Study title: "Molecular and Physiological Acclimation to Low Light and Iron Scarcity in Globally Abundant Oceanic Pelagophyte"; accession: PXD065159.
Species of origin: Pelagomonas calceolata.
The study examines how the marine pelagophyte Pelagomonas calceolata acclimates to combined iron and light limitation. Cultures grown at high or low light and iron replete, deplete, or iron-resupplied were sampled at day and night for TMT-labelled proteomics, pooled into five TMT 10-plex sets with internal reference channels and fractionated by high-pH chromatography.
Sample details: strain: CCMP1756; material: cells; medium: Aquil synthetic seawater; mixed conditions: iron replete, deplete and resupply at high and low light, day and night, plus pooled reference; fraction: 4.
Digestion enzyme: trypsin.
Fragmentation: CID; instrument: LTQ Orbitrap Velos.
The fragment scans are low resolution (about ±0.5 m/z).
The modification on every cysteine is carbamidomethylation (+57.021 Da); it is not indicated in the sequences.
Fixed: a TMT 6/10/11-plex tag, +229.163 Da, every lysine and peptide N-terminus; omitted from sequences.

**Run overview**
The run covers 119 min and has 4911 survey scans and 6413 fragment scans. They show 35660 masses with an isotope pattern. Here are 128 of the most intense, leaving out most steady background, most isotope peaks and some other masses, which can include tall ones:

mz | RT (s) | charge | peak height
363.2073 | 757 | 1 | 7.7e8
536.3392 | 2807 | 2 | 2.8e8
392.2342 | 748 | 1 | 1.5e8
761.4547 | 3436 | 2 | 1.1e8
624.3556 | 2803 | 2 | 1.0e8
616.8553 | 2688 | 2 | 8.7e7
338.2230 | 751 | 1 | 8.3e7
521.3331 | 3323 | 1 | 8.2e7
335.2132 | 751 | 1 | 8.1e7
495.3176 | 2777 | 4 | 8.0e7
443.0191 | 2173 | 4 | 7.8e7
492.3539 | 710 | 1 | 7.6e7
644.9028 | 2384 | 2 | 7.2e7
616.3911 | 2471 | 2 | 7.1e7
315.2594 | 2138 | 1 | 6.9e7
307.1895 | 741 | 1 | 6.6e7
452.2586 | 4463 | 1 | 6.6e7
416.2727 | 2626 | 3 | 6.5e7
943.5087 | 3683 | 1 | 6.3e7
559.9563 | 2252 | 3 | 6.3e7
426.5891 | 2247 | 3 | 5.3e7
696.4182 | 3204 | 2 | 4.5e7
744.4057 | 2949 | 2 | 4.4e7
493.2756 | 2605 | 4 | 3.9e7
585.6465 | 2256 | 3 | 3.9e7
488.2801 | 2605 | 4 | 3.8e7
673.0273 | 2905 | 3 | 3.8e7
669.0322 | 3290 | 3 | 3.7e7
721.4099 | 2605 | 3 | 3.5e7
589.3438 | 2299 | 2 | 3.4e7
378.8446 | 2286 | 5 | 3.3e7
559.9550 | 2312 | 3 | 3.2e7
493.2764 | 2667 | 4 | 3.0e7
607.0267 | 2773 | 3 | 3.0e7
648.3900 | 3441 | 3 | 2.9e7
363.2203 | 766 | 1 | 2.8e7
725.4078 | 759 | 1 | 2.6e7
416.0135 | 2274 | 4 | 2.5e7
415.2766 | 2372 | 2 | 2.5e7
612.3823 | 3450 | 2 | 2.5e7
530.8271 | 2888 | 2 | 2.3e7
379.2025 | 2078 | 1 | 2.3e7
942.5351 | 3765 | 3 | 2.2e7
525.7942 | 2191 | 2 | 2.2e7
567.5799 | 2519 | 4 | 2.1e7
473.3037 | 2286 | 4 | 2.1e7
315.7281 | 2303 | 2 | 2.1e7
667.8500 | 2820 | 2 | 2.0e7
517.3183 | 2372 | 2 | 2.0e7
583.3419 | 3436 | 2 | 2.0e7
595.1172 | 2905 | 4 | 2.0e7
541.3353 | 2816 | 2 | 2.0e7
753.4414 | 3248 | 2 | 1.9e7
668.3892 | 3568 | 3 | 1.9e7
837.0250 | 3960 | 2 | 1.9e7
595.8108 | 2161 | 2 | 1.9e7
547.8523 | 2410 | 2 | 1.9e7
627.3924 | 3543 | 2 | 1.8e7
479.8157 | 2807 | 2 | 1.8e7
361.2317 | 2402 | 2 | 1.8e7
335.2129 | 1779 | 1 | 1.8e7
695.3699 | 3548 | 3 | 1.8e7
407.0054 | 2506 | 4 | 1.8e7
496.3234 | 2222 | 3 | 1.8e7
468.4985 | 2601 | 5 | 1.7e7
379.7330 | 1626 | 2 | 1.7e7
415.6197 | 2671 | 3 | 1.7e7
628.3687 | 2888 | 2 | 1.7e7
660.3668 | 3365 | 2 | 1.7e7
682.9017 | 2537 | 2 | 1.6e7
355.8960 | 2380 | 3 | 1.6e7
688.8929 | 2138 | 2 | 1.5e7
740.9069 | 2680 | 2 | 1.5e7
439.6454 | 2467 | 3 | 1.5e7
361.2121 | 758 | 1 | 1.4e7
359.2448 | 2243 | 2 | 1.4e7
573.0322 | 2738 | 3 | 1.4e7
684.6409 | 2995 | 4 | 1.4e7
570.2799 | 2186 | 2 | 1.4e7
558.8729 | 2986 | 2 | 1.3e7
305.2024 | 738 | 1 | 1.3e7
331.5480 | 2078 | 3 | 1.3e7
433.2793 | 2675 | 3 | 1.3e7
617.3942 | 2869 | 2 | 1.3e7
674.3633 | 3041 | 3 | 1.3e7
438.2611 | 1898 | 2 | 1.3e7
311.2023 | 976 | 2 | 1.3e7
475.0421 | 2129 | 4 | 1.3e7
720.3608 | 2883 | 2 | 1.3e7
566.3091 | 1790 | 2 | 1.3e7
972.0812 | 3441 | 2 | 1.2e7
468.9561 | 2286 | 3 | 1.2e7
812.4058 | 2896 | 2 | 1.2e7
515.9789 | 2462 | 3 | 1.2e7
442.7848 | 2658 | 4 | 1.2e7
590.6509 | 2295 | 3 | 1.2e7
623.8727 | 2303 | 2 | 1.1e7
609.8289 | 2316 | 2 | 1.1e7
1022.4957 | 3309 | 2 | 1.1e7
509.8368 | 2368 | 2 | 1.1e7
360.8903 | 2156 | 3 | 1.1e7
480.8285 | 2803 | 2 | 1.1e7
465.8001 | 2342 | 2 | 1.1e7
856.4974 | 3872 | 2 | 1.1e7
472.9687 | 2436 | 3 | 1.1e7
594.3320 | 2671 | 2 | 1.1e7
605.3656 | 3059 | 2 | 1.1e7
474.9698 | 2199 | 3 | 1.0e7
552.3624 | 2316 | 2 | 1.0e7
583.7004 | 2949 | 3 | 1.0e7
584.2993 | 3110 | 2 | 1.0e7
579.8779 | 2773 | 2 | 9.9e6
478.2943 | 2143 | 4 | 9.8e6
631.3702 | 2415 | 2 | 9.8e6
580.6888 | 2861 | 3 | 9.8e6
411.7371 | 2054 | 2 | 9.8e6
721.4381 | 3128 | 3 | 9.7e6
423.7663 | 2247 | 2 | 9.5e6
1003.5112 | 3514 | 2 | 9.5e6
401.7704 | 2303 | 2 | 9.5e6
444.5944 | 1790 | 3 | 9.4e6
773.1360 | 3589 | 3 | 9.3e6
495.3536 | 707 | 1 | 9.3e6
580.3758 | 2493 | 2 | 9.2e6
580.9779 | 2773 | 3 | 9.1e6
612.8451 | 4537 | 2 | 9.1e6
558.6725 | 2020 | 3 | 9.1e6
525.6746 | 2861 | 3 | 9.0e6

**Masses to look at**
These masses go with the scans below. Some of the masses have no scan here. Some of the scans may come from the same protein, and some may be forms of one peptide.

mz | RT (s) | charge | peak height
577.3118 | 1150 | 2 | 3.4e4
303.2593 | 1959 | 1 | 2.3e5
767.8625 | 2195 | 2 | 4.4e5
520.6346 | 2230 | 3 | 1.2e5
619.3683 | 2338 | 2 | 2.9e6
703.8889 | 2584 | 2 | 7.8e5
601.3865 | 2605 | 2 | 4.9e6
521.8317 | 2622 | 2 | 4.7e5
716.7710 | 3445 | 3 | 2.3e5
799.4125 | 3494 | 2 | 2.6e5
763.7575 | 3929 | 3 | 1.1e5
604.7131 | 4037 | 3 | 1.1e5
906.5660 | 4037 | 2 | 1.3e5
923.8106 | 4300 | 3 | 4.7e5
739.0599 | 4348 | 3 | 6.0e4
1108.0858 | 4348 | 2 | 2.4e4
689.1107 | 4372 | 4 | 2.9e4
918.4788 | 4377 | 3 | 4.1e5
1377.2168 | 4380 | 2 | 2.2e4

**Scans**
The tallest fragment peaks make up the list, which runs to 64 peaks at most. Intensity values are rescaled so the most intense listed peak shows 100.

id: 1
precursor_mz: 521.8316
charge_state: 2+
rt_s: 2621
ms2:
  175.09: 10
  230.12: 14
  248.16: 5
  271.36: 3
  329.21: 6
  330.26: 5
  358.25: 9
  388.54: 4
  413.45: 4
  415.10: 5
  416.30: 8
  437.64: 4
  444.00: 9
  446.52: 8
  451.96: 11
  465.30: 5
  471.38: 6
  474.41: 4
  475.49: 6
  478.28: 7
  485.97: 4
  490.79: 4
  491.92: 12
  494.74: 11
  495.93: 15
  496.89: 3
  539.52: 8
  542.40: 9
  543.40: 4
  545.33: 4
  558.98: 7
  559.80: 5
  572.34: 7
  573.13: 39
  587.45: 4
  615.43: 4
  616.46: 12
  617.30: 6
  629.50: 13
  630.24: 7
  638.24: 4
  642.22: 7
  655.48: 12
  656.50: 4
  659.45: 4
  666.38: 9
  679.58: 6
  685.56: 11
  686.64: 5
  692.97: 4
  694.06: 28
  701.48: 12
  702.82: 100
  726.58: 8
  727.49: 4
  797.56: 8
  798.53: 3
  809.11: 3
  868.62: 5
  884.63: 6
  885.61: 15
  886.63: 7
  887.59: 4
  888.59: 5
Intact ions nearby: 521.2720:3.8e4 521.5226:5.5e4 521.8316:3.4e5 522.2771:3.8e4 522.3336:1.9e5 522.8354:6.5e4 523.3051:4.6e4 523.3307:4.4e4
Assignments:
175.09 → y1
358.25 → b1
471.38 → b2
542.40 → b3
543.40 → b3 isotope
572.34 → y6
655.48 → b4
656.50 → b4 isotope
685.56 → y7
686.64 → y7 isotope
726.58 → b5
727.49 → b5 isotope
797.56 → b6
798.53 → b6 isotope
868.62 → b7
Sequence: QLALAAAR, probability 90%
From: CCHC-type domain-containing protein (PECAL_3P25000, A0A8J2SIC7)

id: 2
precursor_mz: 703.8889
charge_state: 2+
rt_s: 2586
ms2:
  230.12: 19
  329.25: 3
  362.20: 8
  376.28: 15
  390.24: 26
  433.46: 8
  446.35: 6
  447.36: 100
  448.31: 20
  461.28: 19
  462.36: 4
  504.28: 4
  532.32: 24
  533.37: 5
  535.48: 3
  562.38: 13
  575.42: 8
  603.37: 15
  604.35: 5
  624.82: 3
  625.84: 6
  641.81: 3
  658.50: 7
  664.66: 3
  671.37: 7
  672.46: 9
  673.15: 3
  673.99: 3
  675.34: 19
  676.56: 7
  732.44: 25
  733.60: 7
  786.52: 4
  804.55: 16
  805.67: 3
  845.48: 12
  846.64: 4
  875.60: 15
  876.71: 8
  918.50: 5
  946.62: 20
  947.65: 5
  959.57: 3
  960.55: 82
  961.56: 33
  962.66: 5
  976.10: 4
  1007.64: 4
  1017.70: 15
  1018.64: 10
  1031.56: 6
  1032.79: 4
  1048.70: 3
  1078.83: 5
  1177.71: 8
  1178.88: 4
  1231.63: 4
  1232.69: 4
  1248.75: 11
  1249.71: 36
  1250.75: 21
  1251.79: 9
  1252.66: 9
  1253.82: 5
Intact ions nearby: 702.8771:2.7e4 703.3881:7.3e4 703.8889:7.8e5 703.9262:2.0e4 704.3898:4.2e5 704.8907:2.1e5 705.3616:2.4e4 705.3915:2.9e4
Assignments:
362.20 → a1
376.28 → y1
390.24 → b1
447.36 → y2
448.31 → y2 isotope
461.28 → b2
462.36 → b2 isotope
504.28 → a3
532.32 → b3
533.37 → b3 isotope
562.38 → y3
575.42 → a4
603.37 → b4
604.35 → b4 isotope
658.50 → y4-NH3
675.34 → y4
732.44 → b5
733.60 → b5 isotope
786.52 → y5-H2O
804.55 → y5
805.67 → y5 isotope
845.48 → b6
846.64 → b6 isotope
875.60 → y6
876.71 → y6 isotope
946.62 → y7
947.65 → y7 isotope
960.55 → b7
961.56 → b7 isotope
1017.70 → y8
1018.64 → y8 isotope
1031.56 → b8
Sequence: CAAAELDAK, probability 99%
From: Kinesin-like protein (PCAL00307_LOCUS8050, A0A7S3ZSZ9)

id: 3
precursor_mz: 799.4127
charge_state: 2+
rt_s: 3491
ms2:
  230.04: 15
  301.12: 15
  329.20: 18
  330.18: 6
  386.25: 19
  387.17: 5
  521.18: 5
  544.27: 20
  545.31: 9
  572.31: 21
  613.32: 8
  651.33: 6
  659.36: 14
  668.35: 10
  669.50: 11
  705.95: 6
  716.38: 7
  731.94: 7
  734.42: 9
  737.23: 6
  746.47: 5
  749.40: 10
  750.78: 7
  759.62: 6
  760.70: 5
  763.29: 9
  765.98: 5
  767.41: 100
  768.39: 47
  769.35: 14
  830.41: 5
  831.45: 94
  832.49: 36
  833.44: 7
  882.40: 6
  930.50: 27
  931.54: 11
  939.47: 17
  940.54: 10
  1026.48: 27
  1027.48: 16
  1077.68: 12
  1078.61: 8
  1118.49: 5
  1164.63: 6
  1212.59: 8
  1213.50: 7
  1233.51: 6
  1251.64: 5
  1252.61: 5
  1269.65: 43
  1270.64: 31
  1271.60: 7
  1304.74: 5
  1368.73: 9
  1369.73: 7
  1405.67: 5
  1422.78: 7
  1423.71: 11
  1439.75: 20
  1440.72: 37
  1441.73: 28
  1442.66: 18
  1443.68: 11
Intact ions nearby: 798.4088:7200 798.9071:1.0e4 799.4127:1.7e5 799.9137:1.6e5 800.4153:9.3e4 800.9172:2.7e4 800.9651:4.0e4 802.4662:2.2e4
Assignments:
301.12 → a1
329.20 → b1
386.25 → b2
387.17 → b2 isotope
521.18 → y5
544.27 → a3
572.31 → b3
651.33 → y6-NH3
659.36 → b4
668.35 → y6
716.38 → b5
749.40 → y7-H2O
767.41 → y7
768.39 → y7 isotope
831.45 → b6
832.49 → b6 isotope
882.40 → y8
930.50 → b7
931.54 → b7 isotope
939.47 → y9
940.54 → y9 isotope
1026.48 → y10
1027.48 → y10 isotope
1077.68 → b8
1078.61 → b8 isotope
1164.63 → b9
1212.59 → y11
1213.50 → y11 isotope
1233.51 → b10-H2O
1251.64 → b10
1269.65 → y12
1270.64 → y12 isotope
1304.74 → b11-H2O
1405.67 → b12-H2O
1423.71 → b12
Sequence: VGWSGDVFSSATR, probability 99%
From: Uncharacterized protein (PCAL00307_LOCUS4213, A0A7S4E4L5)

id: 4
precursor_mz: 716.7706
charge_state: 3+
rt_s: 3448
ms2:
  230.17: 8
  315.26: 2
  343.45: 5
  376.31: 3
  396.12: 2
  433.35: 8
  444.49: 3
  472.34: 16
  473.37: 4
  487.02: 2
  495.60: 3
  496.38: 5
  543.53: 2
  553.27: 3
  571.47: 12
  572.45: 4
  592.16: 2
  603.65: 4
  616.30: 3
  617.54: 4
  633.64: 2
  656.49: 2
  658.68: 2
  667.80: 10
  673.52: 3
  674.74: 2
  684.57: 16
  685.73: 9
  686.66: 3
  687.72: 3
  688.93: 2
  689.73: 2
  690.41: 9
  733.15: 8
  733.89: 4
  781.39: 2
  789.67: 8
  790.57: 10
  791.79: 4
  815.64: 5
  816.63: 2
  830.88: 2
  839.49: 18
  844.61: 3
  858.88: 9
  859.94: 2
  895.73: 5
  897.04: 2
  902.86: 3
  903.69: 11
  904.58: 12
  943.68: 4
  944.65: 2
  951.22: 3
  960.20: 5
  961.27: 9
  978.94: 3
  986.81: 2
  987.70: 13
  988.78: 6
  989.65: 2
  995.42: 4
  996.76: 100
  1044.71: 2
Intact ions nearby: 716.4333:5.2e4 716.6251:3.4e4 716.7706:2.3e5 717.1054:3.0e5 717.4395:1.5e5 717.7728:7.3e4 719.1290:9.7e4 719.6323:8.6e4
Assignments:
315.26 → a1
343.45 → b1
376.31 → y1
433.35 → y2
472.34 → b2
473.37 → b2 isotope
571.47 → b3
572.45 → b3 isotope
603.65 → y7++
667.80 → y8++
684.57 → b4
685.73 → b4 isotope
733.15 → y9++
789.67 → y10++
790.57 → y3
815.64 → b5
816.63 → b5 isotope
839.49 → y11++
858.88 → b11++
903.69 → y4
943.68 → b6
944.65 → b6 isotope
1044.71 → b7
Sequence: LEVIMQTNSLKGK, probability 99%
From: Uncharacterized protein (PCAL00307_LOCUS3531, A0A7S3ZMK2)

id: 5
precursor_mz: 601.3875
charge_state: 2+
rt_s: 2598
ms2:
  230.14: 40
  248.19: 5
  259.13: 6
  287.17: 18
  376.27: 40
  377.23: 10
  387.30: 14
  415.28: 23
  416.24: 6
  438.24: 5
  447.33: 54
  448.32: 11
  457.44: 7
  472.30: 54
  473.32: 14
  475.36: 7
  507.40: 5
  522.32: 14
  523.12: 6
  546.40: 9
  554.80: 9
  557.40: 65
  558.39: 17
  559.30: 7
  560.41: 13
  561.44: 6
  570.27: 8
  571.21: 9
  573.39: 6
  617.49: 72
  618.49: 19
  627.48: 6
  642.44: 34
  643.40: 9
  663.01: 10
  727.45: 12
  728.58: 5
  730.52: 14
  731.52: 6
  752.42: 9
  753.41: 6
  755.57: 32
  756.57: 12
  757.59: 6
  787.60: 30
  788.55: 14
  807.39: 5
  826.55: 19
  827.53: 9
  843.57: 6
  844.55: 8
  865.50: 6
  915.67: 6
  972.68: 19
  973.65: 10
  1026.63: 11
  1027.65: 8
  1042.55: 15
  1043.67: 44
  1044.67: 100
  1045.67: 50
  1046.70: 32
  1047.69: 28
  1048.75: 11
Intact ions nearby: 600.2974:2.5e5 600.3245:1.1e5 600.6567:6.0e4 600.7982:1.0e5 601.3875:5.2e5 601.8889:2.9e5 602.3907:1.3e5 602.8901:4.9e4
Assignments:
259.13 → a1
287.17 → b1
376.27 → y1
377.23 → y1 isotope
387.30 → a2
415.28 → b2
416.24 → b2 isotope
447.33 → y2
448.32 → y2 isotope
472.30 → b3
473.32 → b3 isotope
560.41 → y3
561.44 → y3 isotope
617.49 → y4
618.49 → y4 isotope
642.44 → b5
643.40 → b5 isotope
730.52 → y5
731.52 → y5 isotope
755.57 → b6
756.57 → b6 isotope
787.60 → y6
788.55 → y6 isotope
826.55 → b7
827.53 → b7 isotope
915.67 → y7
Sequence: GQGIGIAK, probability 65%; alternatively GQGLGLAK, probability 35%
From: Uncharacterized protein (PCAL00307_LOCUS3531, A0A7S3ZMK2)

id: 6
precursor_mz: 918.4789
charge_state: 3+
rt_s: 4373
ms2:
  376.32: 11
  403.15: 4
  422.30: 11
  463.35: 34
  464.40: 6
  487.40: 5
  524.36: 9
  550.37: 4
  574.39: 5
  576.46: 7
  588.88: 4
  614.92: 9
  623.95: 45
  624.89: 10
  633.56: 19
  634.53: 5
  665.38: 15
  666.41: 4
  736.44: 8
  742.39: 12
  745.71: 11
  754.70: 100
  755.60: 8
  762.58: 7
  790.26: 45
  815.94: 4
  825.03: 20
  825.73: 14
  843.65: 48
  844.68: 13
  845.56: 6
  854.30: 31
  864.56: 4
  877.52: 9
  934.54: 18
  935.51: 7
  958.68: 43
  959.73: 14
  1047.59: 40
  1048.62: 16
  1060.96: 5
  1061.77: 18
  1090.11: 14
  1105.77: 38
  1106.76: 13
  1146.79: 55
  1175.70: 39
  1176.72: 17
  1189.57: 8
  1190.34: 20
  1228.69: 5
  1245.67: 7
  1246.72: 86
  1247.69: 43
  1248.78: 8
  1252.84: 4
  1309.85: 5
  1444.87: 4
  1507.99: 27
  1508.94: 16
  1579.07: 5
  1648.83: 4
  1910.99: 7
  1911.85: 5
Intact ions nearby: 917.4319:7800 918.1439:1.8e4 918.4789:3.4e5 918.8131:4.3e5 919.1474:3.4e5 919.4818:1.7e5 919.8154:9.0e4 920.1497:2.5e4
Assignments:
376.32 → y1
422.30 → y6++
463.35 → y2
464.40 → y2 isotope
487.40 → b3
524.36 → b9++
574.39 → b4
576.46 → y3
614.92 → b11-H2O++
623.95 → b11++
633.56 → y4
634.53 → y4 isotope
742.39 → b14-H2O++
745.71 → y12-H2O++
754.70 → y12++
762.58 → b6
790.26 → y13++
815.94 → b15-H2O++
825.03 → b15++
843.65 → y6
844.68 → y6 isotope
854.30 → y14++
877.52 → b7
934.54 → b8
935.51 → b8 isotope
958.68 → y7
959.73 → y7 isotope
1047.59 → b9
1048.62 → b9 isotope
1105.77 → y8
1106.76 → y8 isotope
1175.70 → b10
1176.72 → b10 isotope
1189.57 → b22++
1228.69 → b11-H2O
1246.72 → b11
1247.69 → b11 isotope
1252.84 → y9
1309.85 → y10
1444.87 → b13
1507.99 → y12
1508.94 → y12 isotope
1579.07 → y13
1648.83 → b15
1910.99 → b17
1911.85 → b17 isotope
Sequence: ADASGMDGIQAPTGFFDPLGLSK, probability 99%
From: Plastid light harvesting protein (PCAL00307_LOCUS13527, A0A6S8VKR7)

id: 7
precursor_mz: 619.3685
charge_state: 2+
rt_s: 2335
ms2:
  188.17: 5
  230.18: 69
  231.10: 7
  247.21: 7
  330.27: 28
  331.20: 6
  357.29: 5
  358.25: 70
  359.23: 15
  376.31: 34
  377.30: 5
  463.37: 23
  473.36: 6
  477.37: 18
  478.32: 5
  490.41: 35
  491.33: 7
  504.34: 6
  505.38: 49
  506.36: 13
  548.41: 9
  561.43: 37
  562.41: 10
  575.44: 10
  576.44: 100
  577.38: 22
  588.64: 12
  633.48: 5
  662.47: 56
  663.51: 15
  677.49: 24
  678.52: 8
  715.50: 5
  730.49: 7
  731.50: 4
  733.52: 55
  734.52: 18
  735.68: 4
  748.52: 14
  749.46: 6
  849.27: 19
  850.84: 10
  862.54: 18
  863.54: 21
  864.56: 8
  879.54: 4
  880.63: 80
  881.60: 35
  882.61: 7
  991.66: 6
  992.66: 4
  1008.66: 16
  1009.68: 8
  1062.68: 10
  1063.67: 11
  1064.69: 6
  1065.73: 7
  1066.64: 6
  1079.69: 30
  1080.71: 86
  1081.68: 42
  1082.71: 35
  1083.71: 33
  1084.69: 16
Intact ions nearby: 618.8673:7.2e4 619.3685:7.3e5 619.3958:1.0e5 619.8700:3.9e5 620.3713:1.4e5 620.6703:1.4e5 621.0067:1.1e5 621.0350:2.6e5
Assignments:
330.27 → a1
358.25 → b1
359.23 → b1 isotope
376.31 → y1
377.30 → y1 isotope
473.36 → y2-NH3
477.37 → a2
490.41 → y2
491.33 → y2 isotope
505.38 → b2
506.36 → b2 isotope
548.41 → a3
561.43 → y3
562.41 → y3 isotope
576.44 → b3
577.38 → b3 isotope
662.47 → y4
663.51 → y4 isotope
677.49 → b4
678.52 → b4 isotope
715.50 → y5-H2O
730.49 → b5-H2O
733.52 → y5
734.52 → y5 isotope
748.52 → b5
749.46 → b5 isotope
862.54 → b6
863.54 → y6-NH3
864.56 → y6-NH3 isotope
880.63 → y6
881.60 → y6 isotope
Sequence: QFATANK, probability 99%
From: Multiprotein bridging factor 1 N-terminal domain-containing protein (PECAL_3P00640, A0A8J2SCS4)

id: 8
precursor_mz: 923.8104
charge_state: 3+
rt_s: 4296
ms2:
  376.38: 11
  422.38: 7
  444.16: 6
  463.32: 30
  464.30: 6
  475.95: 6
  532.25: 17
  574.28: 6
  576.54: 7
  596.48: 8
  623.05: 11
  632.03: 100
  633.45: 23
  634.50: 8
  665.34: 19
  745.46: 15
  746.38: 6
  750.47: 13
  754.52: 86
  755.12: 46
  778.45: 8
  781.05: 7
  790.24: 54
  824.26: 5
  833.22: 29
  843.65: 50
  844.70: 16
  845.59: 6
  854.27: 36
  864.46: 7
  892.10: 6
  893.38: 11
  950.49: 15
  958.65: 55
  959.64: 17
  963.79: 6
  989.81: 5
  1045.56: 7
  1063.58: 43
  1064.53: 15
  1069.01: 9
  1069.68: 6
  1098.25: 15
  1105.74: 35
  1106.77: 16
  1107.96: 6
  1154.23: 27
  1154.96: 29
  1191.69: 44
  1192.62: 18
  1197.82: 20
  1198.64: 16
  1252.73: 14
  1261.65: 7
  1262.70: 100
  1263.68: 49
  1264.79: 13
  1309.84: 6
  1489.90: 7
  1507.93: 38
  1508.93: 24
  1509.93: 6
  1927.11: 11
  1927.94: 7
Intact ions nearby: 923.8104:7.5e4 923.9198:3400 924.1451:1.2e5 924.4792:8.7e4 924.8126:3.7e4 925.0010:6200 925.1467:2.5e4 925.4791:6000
Compared with scan 6, the neutral mass is about 15.99 Da heavier. Recurring here: scan 6's y7, y8, y9, y10, y12, y12++, y13++ and y14++. Shifted by that mass, divided by the ion's charge: that scan's b6 to 778.45, b7 to 893.38, b8 to 950.49, b9 to 1063.58, b9++ to 532.25.
Assignments:
376.38 → y1
422.38 → y6++
463.32 → y2
464.30 → y2 isotope
475.95 → b8++
532.25 → b9++
574.28 → b4
576.54 → y3
596.48 → b10++
623.05 → b11-H2O++
632.03 → b11++
633.45 → y4
634.50 → y4 isotope
745.46 → y12-H2O++
750.47 → a6 or b14-H2O++
754.52 → y12++
778.45 → b6
781.05 → y13-H2O++
790.24 → y13++
833.22 → b15++
843.65 → y6
844.70 → y6 isotope
854.27 → y14++
893.38 → b7
950.49 → b8
958.65 → y7
959.64 → y7 isotope
1045.56 → b9-H2O
1063.58 → b9
1064.53 → b9 isotope
1069.01 → b19++
1105.74 → y8
1106.77 → y8 isotope
1154.23 → b21++
1191.69 → b10
1192.62 → b10 isotope
1197.82 → b22++
1252.73 → y9
1262.70 → b11
1263.68 → b11 isotope
1309.84 → y10
1489.90 → y12-H2O
1507.93 → y12
1508.93 → y12 isotope
1927.11 → b17
1927.94 → b17 isotope
Sequence: ADASGM(ox)DGIQAPTGFFDPLGLSK, probability 99%
From: Plastid light harvesting protein (PCAL00307_LOCUS13527, A0A6S8VKR7)

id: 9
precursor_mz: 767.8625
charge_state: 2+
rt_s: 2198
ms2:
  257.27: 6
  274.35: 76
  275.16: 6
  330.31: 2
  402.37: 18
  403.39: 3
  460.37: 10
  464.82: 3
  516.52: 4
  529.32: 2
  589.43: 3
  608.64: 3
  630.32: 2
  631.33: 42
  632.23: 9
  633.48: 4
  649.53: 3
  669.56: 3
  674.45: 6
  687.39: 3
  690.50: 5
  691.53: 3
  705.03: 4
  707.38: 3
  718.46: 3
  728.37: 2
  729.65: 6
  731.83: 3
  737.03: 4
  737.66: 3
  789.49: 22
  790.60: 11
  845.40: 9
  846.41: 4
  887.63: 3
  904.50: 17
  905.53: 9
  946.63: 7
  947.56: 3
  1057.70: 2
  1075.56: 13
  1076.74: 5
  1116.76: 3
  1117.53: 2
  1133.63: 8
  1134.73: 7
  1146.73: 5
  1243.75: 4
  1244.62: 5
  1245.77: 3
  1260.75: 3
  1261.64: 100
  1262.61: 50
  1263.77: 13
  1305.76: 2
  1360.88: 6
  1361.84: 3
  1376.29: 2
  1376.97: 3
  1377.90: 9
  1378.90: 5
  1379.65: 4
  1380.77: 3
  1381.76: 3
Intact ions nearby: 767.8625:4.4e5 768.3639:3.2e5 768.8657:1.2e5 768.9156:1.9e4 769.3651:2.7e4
Assignments:
257.27 → y2-NH3
274.35 → y2
402.37 → b2
403.39 → b2 isotope
460.37 → y4
589.43 → y5
631.33 → b4
632.23 → b4 isotope
690.50 → y6
718.46 → a5
728.37 → b5-H2O
789.49 → y7
790.60 → y7 isotope
845.40 → b6
846.41 → b6 isotope
904.50 → y8
905.53 → y8 isotope
946.63 → b7
947.56 → b7 isotope
1057.70 → b8-H2O
1075.56 → b8
1076.74 → b8 isotope
1133.63 → y10
1134.73 → y10 isotope
1146.73 → b9
1243.75 → b10-H2O
1244.62 → b10-NH3
1245.77 → b10-NH3 isotope
1261.64 → b10
1262.61 → b10 isotope
Sequence: GDNDDVTEADVR, probability 99%
From: Ribosome maturation factor RimP N-terminal domain-containing protein (PECAL_4P25590, A0A8J2SMH4)

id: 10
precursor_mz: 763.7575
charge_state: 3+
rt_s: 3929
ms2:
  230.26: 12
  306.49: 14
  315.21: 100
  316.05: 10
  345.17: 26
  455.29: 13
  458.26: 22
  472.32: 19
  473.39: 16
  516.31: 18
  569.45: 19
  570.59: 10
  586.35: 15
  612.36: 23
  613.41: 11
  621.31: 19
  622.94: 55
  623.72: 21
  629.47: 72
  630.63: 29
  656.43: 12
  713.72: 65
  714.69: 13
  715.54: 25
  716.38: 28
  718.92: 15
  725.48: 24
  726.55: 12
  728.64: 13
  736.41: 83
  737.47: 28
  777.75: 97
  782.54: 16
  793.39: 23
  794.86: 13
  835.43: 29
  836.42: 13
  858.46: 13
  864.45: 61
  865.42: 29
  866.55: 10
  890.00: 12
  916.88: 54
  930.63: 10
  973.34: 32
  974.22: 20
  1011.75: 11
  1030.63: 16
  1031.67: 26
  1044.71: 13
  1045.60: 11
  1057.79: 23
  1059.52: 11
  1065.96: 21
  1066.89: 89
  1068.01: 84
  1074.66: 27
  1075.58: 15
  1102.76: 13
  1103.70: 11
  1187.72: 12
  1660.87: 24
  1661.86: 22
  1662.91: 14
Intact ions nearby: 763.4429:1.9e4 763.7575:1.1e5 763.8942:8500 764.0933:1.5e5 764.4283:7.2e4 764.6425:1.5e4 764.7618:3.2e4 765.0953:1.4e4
Assignments:
315.21 → y3++
345.17 → b1
458.26 → b2
516.31 → y6++
621.31 → b3
629.47 → y3
630.63 → y3 isotope
713.72 → y10++
736.41 → b4
737.47 → b4 isotope
777.75 → y12++
793.39 → b5
835.43 → y13++
864.45 → b6
865.42 → b6 isotope
916.88 → y14++
930.63 → y5
973.34 → y15++
1031.67 → y6
1074.66 → b8
1075.58 → b8 isotope
1102.76 → y7
1103.70 → y7 isotope
1187.72 → b9
1660.87 → b13
1661.86 → b13 isotope
Sequence: DLYDGAPLLATWDPKR, probability 99%
From: FAD-binding domain-containing protein (PECAL_5P26170, A0A8J2T1A2)

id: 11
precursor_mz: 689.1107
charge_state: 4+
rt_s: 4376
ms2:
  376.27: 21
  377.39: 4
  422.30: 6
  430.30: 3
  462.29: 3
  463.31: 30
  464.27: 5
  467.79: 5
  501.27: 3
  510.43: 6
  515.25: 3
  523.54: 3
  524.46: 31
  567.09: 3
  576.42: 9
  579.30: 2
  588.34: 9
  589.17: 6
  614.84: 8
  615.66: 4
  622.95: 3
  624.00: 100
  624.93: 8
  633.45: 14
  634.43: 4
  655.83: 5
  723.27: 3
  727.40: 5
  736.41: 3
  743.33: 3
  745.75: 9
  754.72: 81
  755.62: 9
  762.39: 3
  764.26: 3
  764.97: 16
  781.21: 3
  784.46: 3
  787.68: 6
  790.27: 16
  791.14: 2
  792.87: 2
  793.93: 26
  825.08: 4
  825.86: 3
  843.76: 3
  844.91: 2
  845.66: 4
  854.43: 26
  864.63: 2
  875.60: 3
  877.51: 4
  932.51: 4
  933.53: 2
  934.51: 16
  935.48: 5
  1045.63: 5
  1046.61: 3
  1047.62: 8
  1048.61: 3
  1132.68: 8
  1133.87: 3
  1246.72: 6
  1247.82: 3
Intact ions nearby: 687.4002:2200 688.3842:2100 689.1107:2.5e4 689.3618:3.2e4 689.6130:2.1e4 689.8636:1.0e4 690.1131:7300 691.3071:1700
The same neutral mass as scan 6, in a different charge state and at about the same time. The peaks in common include scan 6's b11++, y1, y2, y3, y4, y12++, y13++ and y14++.
Assignments:
376.27 → y1
377.39 → y1 isotope
463.31 → y2
464.27 → y2 isotope
524.46 → b9++
576.42 → y3
588.34 → b10++
624.00 → b11++
633.45 → y4
634.43 → y4 isotope
745.75 → y12-H2O++ or y12-NH3++
754.72 → y12++
762.39 → b6
790.27 → y13++
854.43 → y14++
877.51 → b7
934.51 → b8
935.48 → b8 isotope
1047.62 → b9
1048.61 → b9 isotope
1246.72 → b11
1247.82 → b11 isotope
Sequence: ADASGMDGIQAPTGFFDPLGLSK, probability 99%
From: Plastid light harvesting protein (PCAL00307_LOCUS13527, A0A6S8VKR7)

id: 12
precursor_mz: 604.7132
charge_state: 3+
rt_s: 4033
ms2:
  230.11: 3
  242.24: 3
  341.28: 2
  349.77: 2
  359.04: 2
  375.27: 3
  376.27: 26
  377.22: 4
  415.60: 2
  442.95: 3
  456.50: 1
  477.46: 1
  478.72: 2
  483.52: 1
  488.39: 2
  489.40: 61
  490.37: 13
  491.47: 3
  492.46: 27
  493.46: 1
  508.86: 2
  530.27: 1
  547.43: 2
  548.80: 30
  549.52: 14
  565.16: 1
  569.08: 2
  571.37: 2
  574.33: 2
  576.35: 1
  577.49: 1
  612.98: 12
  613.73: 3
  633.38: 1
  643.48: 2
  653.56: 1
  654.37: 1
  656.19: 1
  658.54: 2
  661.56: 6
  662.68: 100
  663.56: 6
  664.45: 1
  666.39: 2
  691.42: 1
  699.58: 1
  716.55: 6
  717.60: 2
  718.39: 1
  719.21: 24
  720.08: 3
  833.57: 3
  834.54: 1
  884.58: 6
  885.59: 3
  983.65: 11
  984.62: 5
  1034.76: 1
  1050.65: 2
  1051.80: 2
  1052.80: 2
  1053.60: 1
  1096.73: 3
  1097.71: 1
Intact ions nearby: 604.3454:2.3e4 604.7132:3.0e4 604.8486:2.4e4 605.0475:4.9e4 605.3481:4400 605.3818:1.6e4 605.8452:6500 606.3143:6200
Assignments:
359.04 → y4++
376.27 → y1
377.22 → y1 isotope
442.95 → b6++
489.40 → y2
490.37 → y2 isotope
492.46 → b7++
548.80 → b8++
662.68 → b10++
716.55 → y4
717.60 → y4 isotope
719.21 → b11++
884.58 → b6
885.59 → b6 isotope
983.65 → b7
984.62 → b7 isotope
1096.73 → b8
1097.71 → b8 isotope
Sequence: IIDSPEVLQVIK, probability 99%
From: PCI domain-containing protein (PECAL_3P00780, A0A8J2SGE1)

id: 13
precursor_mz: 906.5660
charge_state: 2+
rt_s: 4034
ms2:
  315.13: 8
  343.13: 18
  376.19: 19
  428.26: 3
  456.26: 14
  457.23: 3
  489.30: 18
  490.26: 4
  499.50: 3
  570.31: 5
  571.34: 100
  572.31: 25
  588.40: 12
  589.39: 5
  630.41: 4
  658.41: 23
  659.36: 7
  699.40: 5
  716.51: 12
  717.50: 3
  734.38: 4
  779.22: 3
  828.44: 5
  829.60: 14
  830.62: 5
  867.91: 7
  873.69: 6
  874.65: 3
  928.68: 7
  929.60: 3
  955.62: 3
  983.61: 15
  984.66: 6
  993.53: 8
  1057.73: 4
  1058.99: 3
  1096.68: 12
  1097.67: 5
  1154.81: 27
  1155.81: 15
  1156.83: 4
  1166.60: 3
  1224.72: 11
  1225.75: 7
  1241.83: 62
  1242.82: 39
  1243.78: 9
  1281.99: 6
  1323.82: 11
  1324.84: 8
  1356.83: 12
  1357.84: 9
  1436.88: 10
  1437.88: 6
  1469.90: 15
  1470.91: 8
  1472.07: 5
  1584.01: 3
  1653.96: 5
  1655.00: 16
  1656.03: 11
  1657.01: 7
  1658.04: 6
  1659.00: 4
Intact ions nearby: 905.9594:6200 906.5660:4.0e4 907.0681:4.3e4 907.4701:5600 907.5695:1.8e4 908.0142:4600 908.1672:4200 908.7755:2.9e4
The same neutral mass as scan 12, at another charge and at about the same time. Shared peaks include scan 12's b7, b8, y1, y2 and y4.
Assignments:
343.13 → b1
376.19 → y1
428.26 → a2
456.26 → b2
457.23 → b2 isotope
489.30 → y2
490.26 → y2 isotope
571.34 → b3
572.31 → b3 isotope
588.40 → y3
589.39 → y3 isotope
630.41 → a4
658.41 → b4
659.36 → b4 isotope
699.40 → y4-NH3
716.51 → y4
717.50 → y4 isotope
829.60 → y5
830.62 → y5 isotope
928.68 → y6
929.60 → y6 isotope
955.62 → a7
983.61 → b7
984.66 → b7 isotope
1057.73 → y7
1096.68 → b8
1097.67 → b8 isotope
1154.81 → y8
1155.81 → y8 isotope
1224.72 → b9
1225.75 → b9 isotope
1241.83 → y9
1242.82 → y9 isotope
1323.82 → b10
1324.84 → b10 isotope
1356.83 → y10
1357.84 → y10 isotope
1436.88 → b11
1437.88 → b11 isotope
1469.90 → y11
1470.91 → y11 isotope
Sequence: IIDSPEVLQVIK, probability 99%
From: PCI domain-containing protein (PECAL_3P00780, A0A8J2SGE1)

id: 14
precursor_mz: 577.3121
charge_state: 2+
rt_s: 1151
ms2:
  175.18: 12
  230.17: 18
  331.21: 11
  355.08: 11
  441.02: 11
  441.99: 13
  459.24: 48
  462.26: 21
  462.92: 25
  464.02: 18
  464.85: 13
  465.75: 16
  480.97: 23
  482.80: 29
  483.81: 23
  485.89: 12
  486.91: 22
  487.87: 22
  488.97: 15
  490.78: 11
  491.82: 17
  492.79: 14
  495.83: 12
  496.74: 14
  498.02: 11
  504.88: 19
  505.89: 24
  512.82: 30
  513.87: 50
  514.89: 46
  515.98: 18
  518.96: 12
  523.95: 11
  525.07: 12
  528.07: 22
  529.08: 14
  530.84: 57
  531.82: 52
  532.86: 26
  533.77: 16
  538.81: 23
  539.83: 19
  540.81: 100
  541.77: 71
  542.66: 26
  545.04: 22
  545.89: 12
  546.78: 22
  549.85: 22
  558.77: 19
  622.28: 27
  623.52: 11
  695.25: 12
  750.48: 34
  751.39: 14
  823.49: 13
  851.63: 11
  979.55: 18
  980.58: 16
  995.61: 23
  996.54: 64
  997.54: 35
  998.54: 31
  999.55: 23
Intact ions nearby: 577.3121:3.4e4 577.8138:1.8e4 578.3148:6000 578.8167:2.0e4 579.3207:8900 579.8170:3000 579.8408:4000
Assignments:
175.18 → y1
331.21 → b1
459.24 → b2
622.28 → b3
695.25 → y5
750.48 → b4
751.39 → b4 isotope
823.49 → y6
979.55 → b6
Sequence: TQYQTQR, probability 99%
From: RanBP2-type domain-containing protein (PCAL00307_LOCUS17910, A0A7S4EBX6)

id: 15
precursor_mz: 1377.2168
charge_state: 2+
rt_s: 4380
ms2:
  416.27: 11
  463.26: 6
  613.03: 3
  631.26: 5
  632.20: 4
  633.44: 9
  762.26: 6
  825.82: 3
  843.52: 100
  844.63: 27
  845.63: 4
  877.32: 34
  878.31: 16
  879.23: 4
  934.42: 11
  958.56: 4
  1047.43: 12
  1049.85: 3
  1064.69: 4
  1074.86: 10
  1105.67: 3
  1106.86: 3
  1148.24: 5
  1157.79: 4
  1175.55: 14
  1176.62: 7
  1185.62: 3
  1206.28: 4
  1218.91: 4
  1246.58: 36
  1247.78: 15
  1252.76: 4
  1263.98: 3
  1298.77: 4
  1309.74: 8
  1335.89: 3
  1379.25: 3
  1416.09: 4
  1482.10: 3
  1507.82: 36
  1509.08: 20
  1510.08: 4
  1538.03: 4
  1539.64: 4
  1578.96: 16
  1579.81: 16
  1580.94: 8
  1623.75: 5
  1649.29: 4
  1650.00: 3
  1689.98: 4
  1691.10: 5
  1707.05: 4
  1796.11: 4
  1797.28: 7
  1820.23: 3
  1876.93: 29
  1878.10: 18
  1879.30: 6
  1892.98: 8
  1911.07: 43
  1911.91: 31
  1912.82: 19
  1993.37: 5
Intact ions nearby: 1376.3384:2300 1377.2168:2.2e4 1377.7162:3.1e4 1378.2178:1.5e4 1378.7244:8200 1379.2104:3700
Same neutral mass as scan 6, in a different charge state and at about the same time. Shared peaks include that scan's y4, y6, y7, y8, y9, y10, y12 and y13.
Assignments:
416.27 → b2
463.26 → y2
631.26 → b5
633.44 → y4
762.26 → b6
843.52 → y6
844.63 → y6 isotope
877.32 → b7
878.31 → b7 isotope
934.42 → b8
958.56 → y7
1047.43 → b9
1105.67 → y8
1175.55 → b10
1176.62 → b10 isotope
1246.58 → b11
1247.78 → b11 isotope
1252.76 → y9
1309.74 → y10
1507.82 → y12
1578.96 → y13
1579.81 → y13 isotope
1689.98 → y14-NH3
1691.10 → y14-NH3 isotope
1707.05 → y14
1876.93 → y16
1878.10 → y16 isotope
1892.98 → b17-H2O
1911.07 → b17
1911.91 → b17 isotope
Sequence: ADASGMDGIQAPTGFFDPLGLSK, probability 99%
From: Plastid light harvesting protein (PCAL00307_LOCUS13527, A0A6S8VKR7)

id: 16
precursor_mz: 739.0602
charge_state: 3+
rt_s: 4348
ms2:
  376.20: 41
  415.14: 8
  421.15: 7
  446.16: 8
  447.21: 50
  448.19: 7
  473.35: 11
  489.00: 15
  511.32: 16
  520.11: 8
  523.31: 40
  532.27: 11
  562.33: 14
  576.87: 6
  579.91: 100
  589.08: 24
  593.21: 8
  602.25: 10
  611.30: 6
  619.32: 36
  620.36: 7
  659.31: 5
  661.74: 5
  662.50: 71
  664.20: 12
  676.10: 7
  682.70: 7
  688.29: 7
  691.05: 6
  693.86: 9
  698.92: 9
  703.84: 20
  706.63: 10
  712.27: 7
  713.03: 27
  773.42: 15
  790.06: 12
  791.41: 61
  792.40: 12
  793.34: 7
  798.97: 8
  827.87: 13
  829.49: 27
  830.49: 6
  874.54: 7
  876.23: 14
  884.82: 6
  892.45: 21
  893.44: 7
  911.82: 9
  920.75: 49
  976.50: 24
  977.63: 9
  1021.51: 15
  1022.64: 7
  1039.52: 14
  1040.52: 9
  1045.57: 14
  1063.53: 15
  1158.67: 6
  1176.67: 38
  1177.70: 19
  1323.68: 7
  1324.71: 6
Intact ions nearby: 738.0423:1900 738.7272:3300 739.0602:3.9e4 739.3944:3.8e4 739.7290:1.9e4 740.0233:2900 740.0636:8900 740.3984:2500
Assignments:
376.20 → y1
447.21 → y2
448.19 → y2 isotope
473.35 → b3
523.31 → b9-H2O++
532.27 → b9++
562.33 → y3
576.87 → y9++
579.91 → b10-H2O++
589.08 → b10++
602.25 → b4
611.30 → y10-H2O++
619.32 → y4
659.31 → b5
662.50 → b11++
693.86 → y11++
703.84 → b12-H2O++
713.03 → b12++
773.42 → y6-H2O
790.06 → b14-H2O++
791.41 → y6
792.40 → y6 isotope
827.87 → b15++
829.49 → b7
830.49 → b7 isotope
884.82 → b16++
892.45 → y7
893.44 → y7 isotope
920.75 → b17++
976.50 → b8
977.63 → b8 isotope
1021.51 → y8-H2O
1022.64 → y8-H2O isotope
1039.52 → y8
1040.52 → y8 isotope
1045.57 → b9-H2O
1063.53 → b9
1158.67 → b10-H2O
1176.67 → b10
1177.70 → b10 isotope
1323.68 → b11
1324.71 → b11 isotope
Sequence: SGVEGGLFSIFTGDGDAK, probability 99%
From: DUF1279 domain-containing protein (PECAL_1P08150, A0A8J2S4Y9)

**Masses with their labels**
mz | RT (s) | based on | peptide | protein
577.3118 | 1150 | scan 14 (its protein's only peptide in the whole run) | TQYQTQR | RanBP2-type domain-containing protein (A0A7S4EBX6) (rests on one peptide)
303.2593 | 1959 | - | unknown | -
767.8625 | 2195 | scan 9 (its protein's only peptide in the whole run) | GDNDDVTEADVR | Ribosome maturation factor RimP N-terminal domain-containing protein (A0A8J2SMH4) (rests on one peptide)
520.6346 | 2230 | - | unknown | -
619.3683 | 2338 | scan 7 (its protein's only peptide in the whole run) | QFATANK | Multiprotein bridging factor 1 N-terminal domain-containing protein (A0A8J2SCS4) (rests on one peptide)
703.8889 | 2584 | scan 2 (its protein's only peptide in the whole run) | CAAAELDAK | Kinesin-like protein (A0A7S3ZSZ9) (rests on one peptide)
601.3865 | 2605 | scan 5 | GQGIGIAK (I or L uncertain) | Uncharacterized protein (A0A7S3ZMK2)
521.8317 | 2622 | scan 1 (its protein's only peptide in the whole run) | QLALAAAR | CCHC-type domain-containing protein (A0A8J2SIC7) (rests on one peptide)
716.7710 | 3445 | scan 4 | LEVIMQTNSLKGK | Uncharacterized protein (A0A7S3ZMK2)
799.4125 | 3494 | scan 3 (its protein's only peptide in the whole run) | VGWSGDVFSSATR | Uncharacterized protein (A0A7S4E4L5) (rests on one peptide)
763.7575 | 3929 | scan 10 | DLYDGAPLLATWDPKR | FAD-binding domain-containing protein (A0A8J2T1A2)
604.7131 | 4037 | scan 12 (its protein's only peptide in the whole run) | IIDSPEVLQVIK | PCI domain-containing protein (A0A8J2SGE1) (rests on one peptide)
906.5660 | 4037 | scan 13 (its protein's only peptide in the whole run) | IIDSPEVLQVIK | PCI domain-containing protein (A0A8J2SGE1) (rests on one peptide)
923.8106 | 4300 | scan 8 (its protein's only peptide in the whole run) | ADASGM(ox)DGIQAPTGFFDPLGLSK | Plastid light harvesting protein (A0A6S8VKR7) (rests on one peptide)
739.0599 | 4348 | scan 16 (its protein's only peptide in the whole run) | SGVEGGLFSIFTGDGDAK | DUF1279 domain-containing protein (A0A8J2S4Y9) (rests on one peptide)
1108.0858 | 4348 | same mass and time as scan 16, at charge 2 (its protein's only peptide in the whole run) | SGVEGGLFSIFTGDGDAK | DUF1279 domain-containing protein (A0A8J2S4Y9) (rests on one peptide)
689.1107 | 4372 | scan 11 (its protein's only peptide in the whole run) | ADASGMDGIQAPTGFFDPLGLSK | Plastid light harvesting protein (A0A6S8VKR7) (rests on one peptide)
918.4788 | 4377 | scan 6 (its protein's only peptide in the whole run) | ADASGMDGIQAPTGFFDPLGLSK | Plastid light harvesting protein (A0A6S8VKR7) (rests on one peptide)
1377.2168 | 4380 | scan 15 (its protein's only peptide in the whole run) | ADASGMDGIQAPTGFFDPLGLSK | Plastid light harvesting protein (A0A6S8VKR7) (rests on one peptide)

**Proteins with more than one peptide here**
- Scans 4 and 5: 2 peptides of Uncharacterized protein (PCAL00307_LOCUS3531, A0A7S3ZMK2). These scans cover residues 323-335 and 361-368 of its 396 residues.